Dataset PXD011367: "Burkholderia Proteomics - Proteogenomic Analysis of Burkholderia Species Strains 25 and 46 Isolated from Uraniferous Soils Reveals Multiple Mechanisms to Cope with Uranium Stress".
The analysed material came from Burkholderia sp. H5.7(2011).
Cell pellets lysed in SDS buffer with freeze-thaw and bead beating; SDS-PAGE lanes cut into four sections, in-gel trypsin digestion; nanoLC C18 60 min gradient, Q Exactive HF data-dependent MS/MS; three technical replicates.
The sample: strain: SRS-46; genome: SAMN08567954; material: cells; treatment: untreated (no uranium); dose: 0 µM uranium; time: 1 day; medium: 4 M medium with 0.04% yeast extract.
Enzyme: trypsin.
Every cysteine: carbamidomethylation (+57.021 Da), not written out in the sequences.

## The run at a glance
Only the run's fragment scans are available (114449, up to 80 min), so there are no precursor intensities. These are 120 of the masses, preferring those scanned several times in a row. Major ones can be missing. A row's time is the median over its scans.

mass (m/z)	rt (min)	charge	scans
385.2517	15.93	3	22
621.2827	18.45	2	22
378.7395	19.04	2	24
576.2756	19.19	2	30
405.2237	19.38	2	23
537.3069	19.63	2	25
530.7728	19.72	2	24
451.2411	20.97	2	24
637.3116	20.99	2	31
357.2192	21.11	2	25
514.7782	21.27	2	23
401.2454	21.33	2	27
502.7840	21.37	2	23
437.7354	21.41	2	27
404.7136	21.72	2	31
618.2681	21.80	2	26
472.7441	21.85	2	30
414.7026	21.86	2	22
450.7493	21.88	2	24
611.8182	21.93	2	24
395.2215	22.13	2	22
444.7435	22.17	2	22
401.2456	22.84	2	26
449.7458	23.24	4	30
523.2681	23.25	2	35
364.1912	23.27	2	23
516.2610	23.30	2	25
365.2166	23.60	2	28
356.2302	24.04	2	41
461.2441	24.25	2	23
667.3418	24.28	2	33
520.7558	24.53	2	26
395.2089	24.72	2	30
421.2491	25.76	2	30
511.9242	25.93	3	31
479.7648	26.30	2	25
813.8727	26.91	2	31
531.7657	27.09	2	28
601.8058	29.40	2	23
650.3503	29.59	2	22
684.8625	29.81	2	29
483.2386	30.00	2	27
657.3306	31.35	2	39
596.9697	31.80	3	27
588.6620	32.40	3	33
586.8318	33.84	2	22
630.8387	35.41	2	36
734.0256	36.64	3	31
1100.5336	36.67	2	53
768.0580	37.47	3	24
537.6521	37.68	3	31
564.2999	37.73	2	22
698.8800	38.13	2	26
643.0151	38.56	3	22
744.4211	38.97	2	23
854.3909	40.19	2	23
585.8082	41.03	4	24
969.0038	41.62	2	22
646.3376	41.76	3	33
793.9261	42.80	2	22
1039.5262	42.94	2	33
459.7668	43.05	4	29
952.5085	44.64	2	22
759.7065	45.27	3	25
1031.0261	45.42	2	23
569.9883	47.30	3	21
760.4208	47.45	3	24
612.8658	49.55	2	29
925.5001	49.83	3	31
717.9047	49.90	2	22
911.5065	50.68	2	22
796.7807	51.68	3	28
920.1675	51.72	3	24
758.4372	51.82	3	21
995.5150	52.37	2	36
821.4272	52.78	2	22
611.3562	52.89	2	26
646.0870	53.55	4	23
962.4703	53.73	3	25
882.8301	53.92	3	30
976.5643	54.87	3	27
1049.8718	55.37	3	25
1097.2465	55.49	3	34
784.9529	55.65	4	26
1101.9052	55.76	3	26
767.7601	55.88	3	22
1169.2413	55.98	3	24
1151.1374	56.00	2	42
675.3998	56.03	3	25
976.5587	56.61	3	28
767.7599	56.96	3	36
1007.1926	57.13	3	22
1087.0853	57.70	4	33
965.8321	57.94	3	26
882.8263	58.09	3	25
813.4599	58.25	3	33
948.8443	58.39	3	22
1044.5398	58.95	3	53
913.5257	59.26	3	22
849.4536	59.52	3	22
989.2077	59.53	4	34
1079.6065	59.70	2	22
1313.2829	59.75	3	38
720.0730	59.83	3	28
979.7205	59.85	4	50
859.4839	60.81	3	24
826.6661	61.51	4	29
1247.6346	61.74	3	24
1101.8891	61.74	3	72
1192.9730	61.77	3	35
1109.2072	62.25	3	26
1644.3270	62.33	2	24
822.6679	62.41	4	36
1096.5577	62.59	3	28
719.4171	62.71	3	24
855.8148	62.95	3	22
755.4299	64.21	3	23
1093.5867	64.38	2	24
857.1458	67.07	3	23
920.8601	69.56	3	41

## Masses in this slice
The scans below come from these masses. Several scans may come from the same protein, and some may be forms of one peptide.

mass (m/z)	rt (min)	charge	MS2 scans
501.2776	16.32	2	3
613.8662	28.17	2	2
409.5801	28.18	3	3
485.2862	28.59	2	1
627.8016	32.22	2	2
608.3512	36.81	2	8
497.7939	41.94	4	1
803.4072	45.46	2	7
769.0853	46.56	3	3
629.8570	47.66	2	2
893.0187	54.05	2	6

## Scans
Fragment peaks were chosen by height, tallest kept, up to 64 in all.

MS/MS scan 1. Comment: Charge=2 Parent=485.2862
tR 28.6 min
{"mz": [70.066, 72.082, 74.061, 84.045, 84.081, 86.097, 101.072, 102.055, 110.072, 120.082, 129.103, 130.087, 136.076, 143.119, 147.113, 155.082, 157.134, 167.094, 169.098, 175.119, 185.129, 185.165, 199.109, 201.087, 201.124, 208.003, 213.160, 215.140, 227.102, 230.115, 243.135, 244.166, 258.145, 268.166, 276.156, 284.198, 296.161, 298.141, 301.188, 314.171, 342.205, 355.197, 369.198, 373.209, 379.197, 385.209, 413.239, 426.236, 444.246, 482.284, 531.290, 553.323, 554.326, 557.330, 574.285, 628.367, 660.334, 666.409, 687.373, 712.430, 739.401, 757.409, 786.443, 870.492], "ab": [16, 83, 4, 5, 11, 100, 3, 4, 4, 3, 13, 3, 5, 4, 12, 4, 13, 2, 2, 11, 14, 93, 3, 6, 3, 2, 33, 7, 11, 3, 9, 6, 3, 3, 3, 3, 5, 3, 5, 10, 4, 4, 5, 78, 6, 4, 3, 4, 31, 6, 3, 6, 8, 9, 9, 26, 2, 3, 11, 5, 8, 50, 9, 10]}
Likeliest peptide: VIEAIAPEK (prob. 0.65) / VLEAIAPEK (prob. 0.30)
The sequence fits with Ile and with Leu.
Source protein: Bifunctional protein FolD (folD, A0AA88Z3D7, Burkholderia cepacia)
Fragment matches, assuming the first: 70.066 is immonium P; 72.082 is immonium V; 84.045 is immonium E-H2O; 84.081 is immonium K-NH3; 86.097 is immonium L/I; 102.055 is immonium E; 129.103 is y1-H2O; 130.087 is y1-NH3; 147.113 is y1; 157.134 is internal-AI-CO; 169.098 is internal-AP; 185.129 is internal-AI; 185.165 is a2; 199.109 is internal-PE-CO; 201.087 is internal-EA; 213.160 is b2; 215.140 is internal-IE-CO; 227.102 is internal-PE; 243.135 is internal-IE; 258.145 is y2-H2O; 276.156 is y2; 296.161 is internal-IEA-H2O; 298.141 is internal-APE; 314.171 is internal-IEA; 342.205 is b3; 355.197 is y3-H2O; 373.209 is y3; 385.209 is internal-EAIA; 413.239 is b4; 426.236 is y4-H2O; 444.246 is y4; 557.330 is y5; 628.367 is y6; 739.401 is y7-H2O; 757.409 is y7; 870.492 is y8

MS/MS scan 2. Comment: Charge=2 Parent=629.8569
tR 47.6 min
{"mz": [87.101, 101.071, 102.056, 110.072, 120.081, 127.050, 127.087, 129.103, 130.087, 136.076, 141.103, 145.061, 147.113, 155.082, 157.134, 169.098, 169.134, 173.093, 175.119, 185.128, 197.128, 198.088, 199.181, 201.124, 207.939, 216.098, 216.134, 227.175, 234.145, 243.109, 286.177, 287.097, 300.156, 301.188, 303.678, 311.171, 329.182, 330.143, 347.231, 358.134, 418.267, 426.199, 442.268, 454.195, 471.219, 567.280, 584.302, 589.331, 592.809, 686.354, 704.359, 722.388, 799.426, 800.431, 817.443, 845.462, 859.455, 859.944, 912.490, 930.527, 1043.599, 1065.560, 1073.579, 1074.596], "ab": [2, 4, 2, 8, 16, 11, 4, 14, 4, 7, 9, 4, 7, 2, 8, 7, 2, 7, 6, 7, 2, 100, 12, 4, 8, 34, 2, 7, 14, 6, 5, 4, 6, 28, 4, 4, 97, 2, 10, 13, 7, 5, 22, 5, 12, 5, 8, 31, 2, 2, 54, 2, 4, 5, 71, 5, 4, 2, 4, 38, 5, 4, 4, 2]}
Likeliest peptide: [Carbamyl]-TALLIDGNALSK (prob. 0.90)
Source protein: Bifunctional protein FolD (folD, A0AA88Z3D7, Burkholderia cepacia)
Fragment matches: 129.103 is y1-H2O; 130.087 is y1-NH3; 145.061 is b1; 147.113 is y1; 157.134 is internal-AL-CO; 185.128 is internal-AL; 198.088 is b2-H2O; 199.181 is internal-LL-CO; 201.124 is internal-LS; 216.098 is b2; 216.134 is y2-H2O; 227.175 is internal-LL; 234.145 is y2; 243.109 is internal-GNA; 287.097 is internal-DGN; 301.188 is a3; 311.171 is b3-H2O; 329.182 is b3; 347.231 is y3; 358.134 is internal-DGNA; 418.267 is y4; 442.268 is b4; 589.331 is y6; 686.354 is y7-H2O; 704.359 is y7; 799.426 is y8-H2O; 817.443 is y8; 930.527 is y9

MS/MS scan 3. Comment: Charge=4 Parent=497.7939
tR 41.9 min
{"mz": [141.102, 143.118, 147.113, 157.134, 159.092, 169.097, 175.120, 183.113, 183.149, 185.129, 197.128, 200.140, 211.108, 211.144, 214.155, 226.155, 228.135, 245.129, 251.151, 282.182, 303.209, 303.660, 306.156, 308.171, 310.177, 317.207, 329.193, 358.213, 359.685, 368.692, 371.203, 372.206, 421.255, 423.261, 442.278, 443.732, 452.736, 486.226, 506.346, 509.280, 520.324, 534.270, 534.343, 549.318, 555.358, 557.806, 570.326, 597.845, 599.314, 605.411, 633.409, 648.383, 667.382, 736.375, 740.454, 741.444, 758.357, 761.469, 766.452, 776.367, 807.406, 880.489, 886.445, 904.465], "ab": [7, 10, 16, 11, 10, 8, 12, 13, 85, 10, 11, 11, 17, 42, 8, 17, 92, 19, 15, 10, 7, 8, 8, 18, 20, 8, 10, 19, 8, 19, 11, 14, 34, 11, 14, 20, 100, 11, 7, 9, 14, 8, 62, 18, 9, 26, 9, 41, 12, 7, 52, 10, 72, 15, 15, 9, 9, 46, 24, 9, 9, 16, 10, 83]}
Likeliest peptide: IHGILVQLPLPAHIDSHK (prob. 0.99)
Source protein: Bifunctional protein FolD (folD, A0AA88Z3D7, Burkholderia cepacia)
Fragment matches: 141.102 is internal-PA-CO; 147.113 is y1; 169.097 is internal-PA; 183.149 is internal-LP-CO; 211.144 is internal-LP; 251.151 is b2; 282.182 is internal-LPA; 306.156 is internal-PAH; 308.171 is b3; 317.207 is b6++; 359.685 is y6-H2O++; 368.692 is y6++; 371.203 is y3; 372.206 is y10+++; 421.255 is b4; 443.732 is y8-H2O++; 452.736 is y8++; 486.226 is y4; 506.346 is a5; 509.280 is y9++; 534.270 is internal-PAHID; 534.343 is b5; 557.806 is y10++; 599.314 is y5; 605.411 is a6; 633.409 is b6; 736.375 is y6; 761.469 is b7; 807.406 is y7; 886.445 is y8-H2O; 904.465 is y8
Likely co-fragmented peptide: LNVPFIYK (2+), giving 228.135 is b2; 310.177 is y2; 423.261 is y3; 570.326 is y4; 667.382 is y5; 766.452 is y6; 880.489 is y7

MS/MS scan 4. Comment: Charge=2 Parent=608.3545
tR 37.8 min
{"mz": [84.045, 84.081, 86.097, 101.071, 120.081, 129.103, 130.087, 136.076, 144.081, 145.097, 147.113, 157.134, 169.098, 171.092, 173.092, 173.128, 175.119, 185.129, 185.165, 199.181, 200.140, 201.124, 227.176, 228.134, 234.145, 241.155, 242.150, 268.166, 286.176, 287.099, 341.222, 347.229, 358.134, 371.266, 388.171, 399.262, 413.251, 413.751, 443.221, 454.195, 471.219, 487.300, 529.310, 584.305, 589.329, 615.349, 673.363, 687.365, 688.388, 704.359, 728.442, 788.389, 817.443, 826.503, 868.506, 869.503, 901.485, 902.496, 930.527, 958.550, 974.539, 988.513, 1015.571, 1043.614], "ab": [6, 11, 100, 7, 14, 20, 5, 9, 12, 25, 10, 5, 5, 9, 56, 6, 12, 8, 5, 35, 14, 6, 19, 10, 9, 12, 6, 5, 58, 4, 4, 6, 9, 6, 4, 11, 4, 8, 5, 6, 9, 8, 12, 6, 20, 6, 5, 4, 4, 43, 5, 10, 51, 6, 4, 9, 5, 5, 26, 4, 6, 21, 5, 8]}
Compared with scan 2, the neutral mass is about 43.00 Da lighter. Recurring here: scan 2's y1, y2, y3, y6, y7, y8 and y9. Shifted by that mass: scan 2's b2 to 173.092, b3 to 286.176, b4 to 399.262.
Likeliest peptide: TALLIDGNALSK (prob. 0.99)
Source protein: Bifunctional protein FolD (folD, A0AA88Z3D7, Burkholderia cepacia)
Fragment matches: 84.081 is immonium K-NH3; 86.097 is immonium L/I; 129.103 is y1-H2O; 130.087 is y1-NH3; 145.097 is a2; 147.113 is y1; 157.134 is internal-AL-CO; 173.092 is b2; 173.128 is internal-LS-CO; 185.129 is internal-AL; 199.181 is internal-LL-CO; 201.124 is internal-LS; 227.176 is internal-LL; 234.145 is y2; 268.166 is b3-H2O; 286.176 is b3; 287.099 is internal-DGN; 347.229 is y3; 358.134 is internal-DGNA; 371.266 is a4; 399.262 is b4; 589.329 is y6; 704.359 is y7; 817.443 is y8; 930.527 is y9; 1043.614 is y10

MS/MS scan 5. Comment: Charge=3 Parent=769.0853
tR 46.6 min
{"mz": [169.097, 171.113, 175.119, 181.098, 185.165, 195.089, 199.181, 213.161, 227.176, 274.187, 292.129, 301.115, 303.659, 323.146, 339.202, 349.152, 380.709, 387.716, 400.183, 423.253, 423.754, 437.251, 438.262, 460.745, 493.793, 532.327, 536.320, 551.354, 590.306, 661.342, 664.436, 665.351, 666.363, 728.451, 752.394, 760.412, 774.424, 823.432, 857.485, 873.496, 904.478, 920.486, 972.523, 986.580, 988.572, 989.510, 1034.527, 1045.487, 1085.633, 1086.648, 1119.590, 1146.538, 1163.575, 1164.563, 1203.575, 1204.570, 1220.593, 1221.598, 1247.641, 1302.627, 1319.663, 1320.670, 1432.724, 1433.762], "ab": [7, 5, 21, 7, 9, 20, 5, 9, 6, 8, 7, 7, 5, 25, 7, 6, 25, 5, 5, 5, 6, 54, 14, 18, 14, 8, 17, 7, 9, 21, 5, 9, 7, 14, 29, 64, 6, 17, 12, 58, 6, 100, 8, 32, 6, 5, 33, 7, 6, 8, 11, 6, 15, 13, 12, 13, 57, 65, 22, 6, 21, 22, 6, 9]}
Likeliest peptide: GHQPGLAVILVGENPASEVYVR (prob. 0.99)
Source protein: a variant or close relative of Bifunctional protein FolD (folD, A0AA88Z3D7, Burkholderia cepacia)
Fragment matches: 169.097 is internal-PA; 171.113 is internal-GL; 175.119 is y1; 185.165 is internal-VI-CO; 195.089 is b2; 199.181 is internal-IL-CO; 213.161 is internal-VI; 227.176 is internal-IL; 274.187 is y2; 301.115 is internal-GEN; 323.146 is b3; 339.202 is internal-PGLA; 380.709 is b8++; 400.183 is internal-VGEN; 437.251 is y3; 460.745 is y8++; 493.793 is b10++; 536.320 is y4; 551.354 is internal-PGLAVI; 590.306 is b6; 661.342 is b7; 752.394 is y6; 760.412 is b8; 823.432 is y7; 873.496 is b9; 920.486 is y8; 986.580 is b10; 1034.527 is y9; 1146.538 is y10-NH3; 1163.575 is y10; 1203.575 is y11-NH3; 1204.570 is y11-NH3 M+1; 1220.593 is y11; 1221.598 is y11 M+1; 1302.627 is y12-NH3; 1319.663 is y12; 1320.670 is y12 M+1

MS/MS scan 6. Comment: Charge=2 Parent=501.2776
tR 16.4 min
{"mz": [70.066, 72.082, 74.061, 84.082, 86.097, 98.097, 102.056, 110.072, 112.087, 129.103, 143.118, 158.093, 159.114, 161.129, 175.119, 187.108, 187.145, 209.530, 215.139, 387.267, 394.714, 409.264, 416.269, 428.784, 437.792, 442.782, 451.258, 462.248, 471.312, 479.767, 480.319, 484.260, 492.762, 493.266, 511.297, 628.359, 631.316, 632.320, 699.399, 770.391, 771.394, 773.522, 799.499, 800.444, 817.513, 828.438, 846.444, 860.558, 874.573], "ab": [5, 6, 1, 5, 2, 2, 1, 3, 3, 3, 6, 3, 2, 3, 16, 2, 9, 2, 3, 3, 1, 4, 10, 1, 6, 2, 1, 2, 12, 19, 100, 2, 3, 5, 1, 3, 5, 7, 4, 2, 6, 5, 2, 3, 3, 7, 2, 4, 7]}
Likeliest peptide: TLRGQAAER (prob. 0.90)
Source protein: Bifunctional protein FolD (folD, A0AA88Z3D7, Burkholderia cepacia)
Fragment matches: 74.061 is a1; 86.097 is immonium L/I; 102.056 is immonium E; 112.087 is immonium R-NH3; 158.093 is y1-NH3; 175.119 is y1; 187.145 is a2; 215.139 is b2; 492.762 is precursor-NH3++; 631.316 is y6; 770.391 is y7-NH3

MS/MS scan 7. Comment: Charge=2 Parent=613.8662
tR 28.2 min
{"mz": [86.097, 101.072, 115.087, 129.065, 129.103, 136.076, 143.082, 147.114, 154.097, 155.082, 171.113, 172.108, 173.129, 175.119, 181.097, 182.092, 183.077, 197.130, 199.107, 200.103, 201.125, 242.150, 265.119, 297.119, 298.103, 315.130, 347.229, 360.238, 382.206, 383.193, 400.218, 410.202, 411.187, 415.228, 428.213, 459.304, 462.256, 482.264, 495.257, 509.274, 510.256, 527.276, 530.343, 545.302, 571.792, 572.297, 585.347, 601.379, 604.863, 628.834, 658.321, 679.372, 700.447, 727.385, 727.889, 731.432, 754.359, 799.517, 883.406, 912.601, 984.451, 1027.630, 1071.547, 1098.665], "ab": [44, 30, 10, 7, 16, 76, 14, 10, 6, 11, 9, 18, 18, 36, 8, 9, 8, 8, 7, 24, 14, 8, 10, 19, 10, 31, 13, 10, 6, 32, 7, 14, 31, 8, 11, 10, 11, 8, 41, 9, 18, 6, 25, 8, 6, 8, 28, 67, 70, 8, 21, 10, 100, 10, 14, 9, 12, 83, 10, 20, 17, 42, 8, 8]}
Likeliest peptide: QADIVVAAVGKR (prob. 0.99)
Source protein: Bifunctional protein FolD (folD, A0AA88Z3D7, Burkholderia cepacia)
Fragment matches: 86.097 is immonium L/I; 101.072 is a1; 115.087 is internal-AA-CO; 143.082 is internal-AA; 171.113 is internal-VA; 172.108 is a2; 175.119 is y1; 182.092 is b2-H2O; 183.077 is b2-NH3; 200.103 is b2; 242.150 is internal-VAA; 297.119 is b3-H2O; 298.103 is b3-NH3; 315.130 is b3; 360.238 is y3; 400.218 is a4; 410.202 is b4-H2O; 411.187 is b4-NH3; 428.213 is b4; 459.304 is y4; 509.274 is b5-H2O; 510.256 is b5-NH3; 530.343 is y5; 601.379 is y6; 604.863 is precursor-H2O++; 679.372 is b7-H2O; 700.447 is y7; 799.517 is y8; 912.601 is y9; 1027.630 is y10; 1098.665 is y11

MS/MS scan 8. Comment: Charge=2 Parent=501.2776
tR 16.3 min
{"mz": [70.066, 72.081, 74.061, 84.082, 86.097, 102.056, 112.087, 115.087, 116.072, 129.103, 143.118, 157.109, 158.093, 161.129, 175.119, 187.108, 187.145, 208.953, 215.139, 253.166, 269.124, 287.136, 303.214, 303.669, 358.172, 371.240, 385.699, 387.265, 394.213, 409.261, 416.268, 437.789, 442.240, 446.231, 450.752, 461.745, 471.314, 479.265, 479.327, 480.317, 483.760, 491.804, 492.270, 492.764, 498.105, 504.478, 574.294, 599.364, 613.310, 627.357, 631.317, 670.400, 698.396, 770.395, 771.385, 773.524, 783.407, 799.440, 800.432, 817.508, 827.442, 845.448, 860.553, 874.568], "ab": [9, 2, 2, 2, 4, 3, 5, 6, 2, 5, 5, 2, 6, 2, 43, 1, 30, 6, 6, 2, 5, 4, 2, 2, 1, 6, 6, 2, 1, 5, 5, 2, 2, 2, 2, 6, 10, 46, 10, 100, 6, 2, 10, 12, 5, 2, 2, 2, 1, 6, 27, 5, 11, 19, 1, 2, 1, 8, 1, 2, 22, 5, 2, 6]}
The same precursor as scan 6 and at about the same time. Shared peaks include that scan's b2, y1 and y6.
Likeliest peptide: TLRGQAAER (prob. 0.99)
Source protein: Bifunctional protein FolD (folD, A0AA88Z3D7, Burkholderia cepacia)
Fragment matches: 74.061 is a1; 86.097 is immonium L/I; 102.056 is immonium E; 112.087 is immonium R-NH3; 157.109 is y1-H2O; 158.093 is y1-NH3; 175.119 is y1; 187.145 is a2; 215.139 is b2; 287.136 is y2-NH3; 358.172 is y3-NH3; 371.240 is b3; 385.699 is y7-NH3++; 394.213 is y7++; 442.240 is y8-NH3++; 450.752 is y8++; 492.270 is precursor-H2O++; 492.764 is precursor-NH3++; 574.294 is y5; 599.364 is a6; 613.310 is y6-H2O; 627.357 is b6; 631.317 is y6; 670.400 is a7; 698.396 is b7; 770.395 is y7-NH3; 799.440 is a8; 827.442 is b8

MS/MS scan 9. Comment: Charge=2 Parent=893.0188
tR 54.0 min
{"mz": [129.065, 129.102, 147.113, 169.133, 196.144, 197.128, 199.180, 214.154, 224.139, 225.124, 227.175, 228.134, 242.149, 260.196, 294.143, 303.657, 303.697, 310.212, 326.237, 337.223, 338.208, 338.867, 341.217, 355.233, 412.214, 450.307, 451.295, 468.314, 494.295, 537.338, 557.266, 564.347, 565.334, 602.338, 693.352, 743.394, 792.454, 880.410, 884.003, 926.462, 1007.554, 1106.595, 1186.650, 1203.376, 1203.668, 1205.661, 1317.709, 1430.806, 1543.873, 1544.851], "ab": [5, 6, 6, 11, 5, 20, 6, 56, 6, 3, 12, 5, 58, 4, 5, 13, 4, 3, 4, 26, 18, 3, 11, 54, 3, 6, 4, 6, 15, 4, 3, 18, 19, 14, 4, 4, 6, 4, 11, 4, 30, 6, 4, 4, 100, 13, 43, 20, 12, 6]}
Likeliest peptide: AVALIETRMARELALK (prob. 0.65)
Source protein: Non-ribosomal peptide synthetase (WJ33_25235, A0A103RHD6, Burkholderia ubonensis), if the peptide is right
Fragment matches: 129.102 is y1-H2O; 147.113 is y1; 199.180 is internal-LI-CO; 214.154 is a3; 224.139 is b3-H2O; 227.175 is internal-LI; 242.149 is b3; 260.196 is y2; 337.223 is b4-H2O; 355.233 is b4; 450.307 is b5-H2O; 468.314 is b5; 884.003 is precursor-H2O++; 1317.709 is y11; 1430.806 is y12; 1543.873 is y13

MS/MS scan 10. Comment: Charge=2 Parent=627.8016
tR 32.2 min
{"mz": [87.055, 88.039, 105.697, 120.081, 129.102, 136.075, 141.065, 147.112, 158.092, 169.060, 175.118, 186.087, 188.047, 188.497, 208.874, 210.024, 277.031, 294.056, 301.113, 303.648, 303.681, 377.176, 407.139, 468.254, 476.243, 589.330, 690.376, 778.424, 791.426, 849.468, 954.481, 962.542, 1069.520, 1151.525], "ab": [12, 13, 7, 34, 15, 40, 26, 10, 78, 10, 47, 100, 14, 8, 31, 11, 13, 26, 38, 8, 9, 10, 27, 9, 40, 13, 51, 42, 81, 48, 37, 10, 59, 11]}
Likeliest peptide: NADYTTIVSDR (prob. 0.99)
Source protein: Aldehyde dehydrogenase (WJ35_11805, A0A1B4LER6, Burkholderia ubonensis)
Fragment matches: 87.055 is a1; 88.039 is immonium D; 136.075 is immonium Y; 158.092 is a2; 169.060 is b2-NH3; 175.118 is y1; 186.087 is b2; 301.113 is b3; 377.176 is y3; 476.243 is y4; 589.330 is y5; 690.376 is y6; 791.426 is y7; 954.481 is y8; 1069.520 is y9

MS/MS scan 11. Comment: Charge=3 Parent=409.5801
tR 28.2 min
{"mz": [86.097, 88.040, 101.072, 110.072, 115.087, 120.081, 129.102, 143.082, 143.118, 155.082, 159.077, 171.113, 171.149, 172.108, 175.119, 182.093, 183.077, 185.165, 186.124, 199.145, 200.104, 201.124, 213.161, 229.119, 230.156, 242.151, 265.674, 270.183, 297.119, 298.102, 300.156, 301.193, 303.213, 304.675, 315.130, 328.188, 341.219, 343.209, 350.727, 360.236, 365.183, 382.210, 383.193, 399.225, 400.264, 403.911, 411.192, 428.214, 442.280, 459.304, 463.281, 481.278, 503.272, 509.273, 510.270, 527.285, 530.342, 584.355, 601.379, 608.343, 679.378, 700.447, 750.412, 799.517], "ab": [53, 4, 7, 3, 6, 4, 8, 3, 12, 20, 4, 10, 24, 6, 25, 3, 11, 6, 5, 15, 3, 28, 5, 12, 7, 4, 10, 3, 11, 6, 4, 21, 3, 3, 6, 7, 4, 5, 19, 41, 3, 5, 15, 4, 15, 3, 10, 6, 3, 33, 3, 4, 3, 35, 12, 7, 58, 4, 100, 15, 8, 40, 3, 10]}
Same neutral mass as scan 7, at another charge and at about the same time. The peaks in common include that scan's b4, y1, y3, y4, y5, y6, y7 and y8.
Likeliest peptide: QADIVVAAVGKR (prob. 0.99)
Source protein: Bifunctional protein FolD (folD, A0AA88Z3D7, Burkholderia cepacia)
Fragment matches: 86.097 is immonium L/I; 88.040 is immonium D; 101.072 is a1; 115.087 is internal-AA-CO; 143.082 is internal-AA; 143.118 is internal-VA-CO; 171.113 is internal-VA; 171.149 is internal-VV-CO; 172.108 is a2; 175.119 is y1; 182.093 is b2-H2O; 183.077 is b2-NH3; 185.165 is internal-IV-CO; 186.124 is internal-GK; 199.145 is internal-VV; 200.104 is b2; 201.124 is internal-DI-CO; 213.161 is internal-IV; 229.119 is internal-DI; 230.156 is y4++; 242.151 is internal-VAA; 265.674 is y5++; 270.183 is internal-VVA; 297.119 is b3-H2O; 298.102 is b3-NH3; 300.156 is internal-ADI; 301.193 is y6++; 303.213 is y2; 315.130 is b3; 328.188 is internal-DIV; 341.219 is internal-VVAA; 343.209 is y3-NH3; 350.727 is y7++; 360.236 is y3; 399.225 is internal-ADIV; 400.264 is y8++; 411.192 is b4-NH3; 428.214 is b4; 442.280 is y4-NH3; 459.304 is y4; 509.273 is b5-H2O; 527.285 is b5; 530.342 is y5; 584.355 is y6-NH3; 601.379 is y6; 608.343 is b6-H2O; 679.378 is b7-H2O; 700.447 is y7; 750.412 is b8-H2O; 799.517 is y8

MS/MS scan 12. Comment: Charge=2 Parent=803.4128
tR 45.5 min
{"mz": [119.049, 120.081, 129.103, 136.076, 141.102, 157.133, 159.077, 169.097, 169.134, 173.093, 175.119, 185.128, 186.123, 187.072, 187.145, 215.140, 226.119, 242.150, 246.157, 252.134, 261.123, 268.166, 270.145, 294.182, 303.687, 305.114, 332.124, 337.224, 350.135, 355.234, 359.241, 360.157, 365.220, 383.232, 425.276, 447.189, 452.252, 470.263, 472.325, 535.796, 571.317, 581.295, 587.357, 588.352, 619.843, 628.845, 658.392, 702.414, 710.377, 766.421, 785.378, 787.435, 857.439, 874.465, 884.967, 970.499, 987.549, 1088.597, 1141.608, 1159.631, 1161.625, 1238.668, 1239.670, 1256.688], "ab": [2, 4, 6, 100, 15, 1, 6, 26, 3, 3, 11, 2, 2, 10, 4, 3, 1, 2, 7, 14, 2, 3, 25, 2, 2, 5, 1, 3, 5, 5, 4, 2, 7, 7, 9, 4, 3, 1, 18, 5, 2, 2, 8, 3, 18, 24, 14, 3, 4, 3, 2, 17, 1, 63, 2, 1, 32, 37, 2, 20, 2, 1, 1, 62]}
Likeliest peptide: DAYPATLSEADLLAR (prob. 0.99)
Source protein: Bifunctional protein FolD (folD, A0AA88Z3D7, Burkholderia cepacia)
Fragment matches: 136.076 is immonium Y; 141.102 is internal-PA-CO; 157.133 is internal-LA-CO; 159.077 is a2; 169.097 is internal-PA; 173.093 is internal-AT; 175.119 is y1; 185.128 is internal-LA; 187.072 is b2; 187.145 is internal-TL-CO; 215.140 is internal-TL; 246.157 is y2; 252.134 is internal-PAT-H2O; 261.123 is internal-YP; 270.145 is internal-PAT; 332.124 is b3-H2O; 350.135 is b3; 359.241 is y3; 383.232 is internal-PATL; 447.189 is b4; 470.263 is internal-PATLS; 472.325 is y4; 535.796 is y10-H2O++; 571.317 is y11-H2O++; 587.357 is y5; 619.843 is y12-H2O++; 628.845 is y12++; 658.392 is y6; 710.377 is y13++; 787.435 is y7; 857.439 is y8-NH3; 874.465 is y8; 987.549 is y9; 1088.597 is y10; 1159.631 is y11; 1238.668 is y12-H2O; 1239.670 is y12-NH3; 1256.688 is y12

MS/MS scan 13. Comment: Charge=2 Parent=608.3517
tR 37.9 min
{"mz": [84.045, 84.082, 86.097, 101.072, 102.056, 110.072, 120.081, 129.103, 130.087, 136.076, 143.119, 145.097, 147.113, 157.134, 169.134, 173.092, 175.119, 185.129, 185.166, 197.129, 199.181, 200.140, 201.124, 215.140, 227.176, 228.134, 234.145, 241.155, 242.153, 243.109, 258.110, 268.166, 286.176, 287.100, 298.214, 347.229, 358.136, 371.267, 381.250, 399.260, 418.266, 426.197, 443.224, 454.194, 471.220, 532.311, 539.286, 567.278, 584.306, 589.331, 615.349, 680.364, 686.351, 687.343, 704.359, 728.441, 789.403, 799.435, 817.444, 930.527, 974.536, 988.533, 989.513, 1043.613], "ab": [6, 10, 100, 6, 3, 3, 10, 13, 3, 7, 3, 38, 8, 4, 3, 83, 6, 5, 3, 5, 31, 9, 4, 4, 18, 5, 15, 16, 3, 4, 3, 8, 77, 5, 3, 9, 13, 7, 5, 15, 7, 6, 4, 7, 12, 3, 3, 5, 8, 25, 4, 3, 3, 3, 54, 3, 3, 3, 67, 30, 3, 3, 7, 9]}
Same precursor as scan 4 and at about the same time. Shared peaks include scan 4's y1, y2, y3, y6, y7, y8, y9 and y10.
Likeliest peptide: TALLIDGNALSK (prob. 0.99)
Source protein: Bifunctional protein FolD (folD, A0AA88Z3D7, Burkholderia cepacia)
Fragment matches: 84.082 is immonium K-NH3; 86.097 is immonium L/I; 129.103 is y1-H2O; 130.087 is y1-NH3; 145.097 is a2; 147.113 is y1; 157.134 is internal-AL-CO; 173.092 is b2; 185.129 is internal-AL; 199.181 is internal-LL-CO; 201.124 is internal-LS; 227.176 is internal-LL; 234.145 is y2; 243.109 is internal-GNA; 268.166 is b3-H2O; 286.176 is b3; 287.100 is internal-DGN; 298.214 is internal-ALL; 347.229 is y3; 358.136 is internal-DGNA; 371.267 is a4; 381.250 is b4-H2O; 399.260 is b4; 418.266 is y4; 532.311 is y5; 589.331 is y6; 686.351 is y7-H2O; 704.359 is y7; 799.435 is y8-H2O; 817.444 is y8; 930.527 is y9; 1043.613 is y10

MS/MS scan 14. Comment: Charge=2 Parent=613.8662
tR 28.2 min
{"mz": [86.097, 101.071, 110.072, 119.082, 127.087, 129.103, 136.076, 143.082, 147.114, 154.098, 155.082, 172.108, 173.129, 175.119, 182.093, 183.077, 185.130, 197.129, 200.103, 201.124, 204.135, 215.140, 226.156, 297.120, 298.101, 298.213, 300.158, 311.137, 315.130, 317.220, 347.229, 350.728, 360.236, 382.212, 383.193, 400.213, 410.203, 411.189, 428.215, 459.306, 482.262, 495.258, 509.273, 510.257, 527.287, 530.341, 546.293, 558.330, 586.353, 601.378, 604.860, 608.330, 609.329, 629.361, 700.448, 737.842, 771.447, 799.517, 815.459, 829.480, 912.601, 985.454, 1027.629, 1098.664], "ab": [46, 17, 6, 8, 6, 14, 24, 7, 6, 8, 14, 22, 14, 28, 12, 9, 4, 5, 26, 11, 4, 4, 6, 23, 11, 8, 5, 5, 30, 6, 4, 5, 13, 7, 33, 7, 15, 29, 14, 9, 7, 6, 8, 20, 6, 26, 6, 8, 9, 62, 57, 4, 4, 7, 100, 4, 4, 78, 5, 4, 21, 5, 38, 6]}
Same precursor as scan 7 and at about the same time. The peaks in common include that scan's y4, y5, y6, y7, y8, y9, y10 and y11.
Likeliest peptide: QADIVVAAVGKR (prob. 0.99)
Source protein: Bifunctional protein FolD (folD, A0AA88Z3D7, Burkholderia cepacia)
Fragment matches: 86.097 is immonium L/I; 101.071 is a1; 143.082 is internal-AA; 172.108 is a2; 175.119 is y1; 182.093 is b2-H2O; 183.077 is b2-NH3; 200.103 is b2; 297.120 is b3-H2O; 298.101 is b3-NH3; 300.158 is internal-ADI; 315.130 is b3; 350.728 is y7++; 360.236 is y3; 410.203 is b4-H2O; 411.189 is b4-NH3; 428.215 is b4; 459.306 is y4; 509.273 is b5-H2O; 510.257 is b5-NH3; 527.287 is b5; 530.341 is y5; 601.378 is y6; 604.860 is precursor-H2O++; 609.329 is b6-NH3; 700.448 is y7; 799.517 is y8; 912.601 is y9; 1027.629 is y10; 1098.664 is y11

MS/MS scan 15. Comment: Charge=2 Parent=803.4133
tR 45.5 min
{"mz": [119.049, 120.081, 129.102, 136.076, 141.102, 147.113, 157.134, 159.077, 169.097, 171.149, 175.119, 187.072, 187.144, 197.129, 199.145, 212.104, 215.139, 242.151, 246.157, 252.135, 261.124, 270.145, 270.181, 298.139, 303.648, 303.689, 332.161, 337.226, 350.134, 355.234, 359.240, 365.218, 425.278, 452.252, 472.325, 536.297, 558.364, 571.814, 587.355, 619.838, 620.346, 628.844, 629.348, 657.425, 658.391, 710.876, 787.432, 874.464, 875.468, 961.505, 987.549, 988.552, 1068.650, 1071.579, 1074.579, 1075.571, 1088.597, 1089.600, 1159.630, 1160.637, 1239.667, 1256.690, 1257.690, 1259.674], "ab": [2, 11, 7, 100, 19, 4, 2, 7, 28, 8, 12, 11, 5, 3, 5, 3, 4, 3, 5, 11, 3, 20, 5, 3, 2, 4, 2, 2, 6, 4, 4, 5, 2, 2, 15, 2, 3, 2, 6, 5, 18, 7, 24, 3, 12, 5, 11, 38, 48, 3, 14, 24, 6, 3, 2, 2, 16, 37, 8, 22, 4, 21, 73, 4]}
Same precursor as scan 12 and at about the same time. Shared peaks include scan 12's y6, y7, y8, y9, y10, y11, y12 and y12++.
Likeliest peptide: DAYPATLSEADLLAR (prob. 0.99)
Source protein: Bifunctional protein FolD (folD, A0AA88Z3D7, Burkholderia cepacia)
Fragment matches: 136.076 is immonium Y; 141.102 is internal-PA-CO; 159.077 is a2; 169.097 is internal-PA; 175.119 is y1; 187.072 is b2; 187.144 is internal-TL-CO; 197.129 is internal-TL-H2O; 215.139 is internal-TL; 246.157 is y2; 252.135 is internal-PAT-H2O; 261.124 is internal-YP; 270.145 is internal-PAT; 332.161 is internal-AYP; 350.134 is b3; 359.240 is y3; 472.325 is y4; 587.355 is y5; 619.838 is y12-H2O++; 628.844 is y12++; 658.391 is y6; 787.432 is y7; 874.464 is y8; 987.549 is y9; 1071.579 is y10-NH3; 1088.597 is y10; 1159.630 is y11; 1239.667 is y12-NH3; 1256.690 is y12

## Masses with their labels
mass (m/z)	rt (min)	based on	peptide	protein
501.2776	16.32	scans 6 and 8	TLRGQAAER	folD
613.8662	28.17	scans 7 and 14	QADIVVAAVGKR	folD
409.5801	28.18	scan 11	QADIVVAAVGKR	folD
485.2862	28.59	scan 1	VIEAIAPEK (I or L uncertain)	folD
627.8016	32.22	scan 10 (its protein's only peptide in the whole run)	NADYTTIVSDR	Aldehyde dehydrogenase (A0A1B4LER6) (rests on one peptide)
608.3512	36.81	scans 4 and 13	TALLIDGNALSK	folD
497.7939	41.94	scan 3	IHGILVQLPLPAHIDSHK	folD
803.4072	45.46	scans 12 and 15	DAYPATLSEADLLAR	folD
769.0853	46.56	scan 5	GHQPGLAVILVGENPASEVYVR	a variant or close relative of folD
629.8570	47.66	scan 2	[Carbamyl]-TALLIDGNALSK	folD
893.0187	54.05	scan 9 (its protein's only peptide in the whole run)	AVALIETRMARELALK (uncertain)	Non-ribosomal peptide synthetase (A0A103RHD6), if the peptide is right (rests on one peptide)

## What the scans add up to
- Scans 1, 2, 3, 4, 5, 6, 7, 8, 11, 12, 13, 14 and 15: 7 peptides of Bifunctional protein FolD (folD, A0AA88Z3D7, Burkholderia cepacia) or of its close relatives.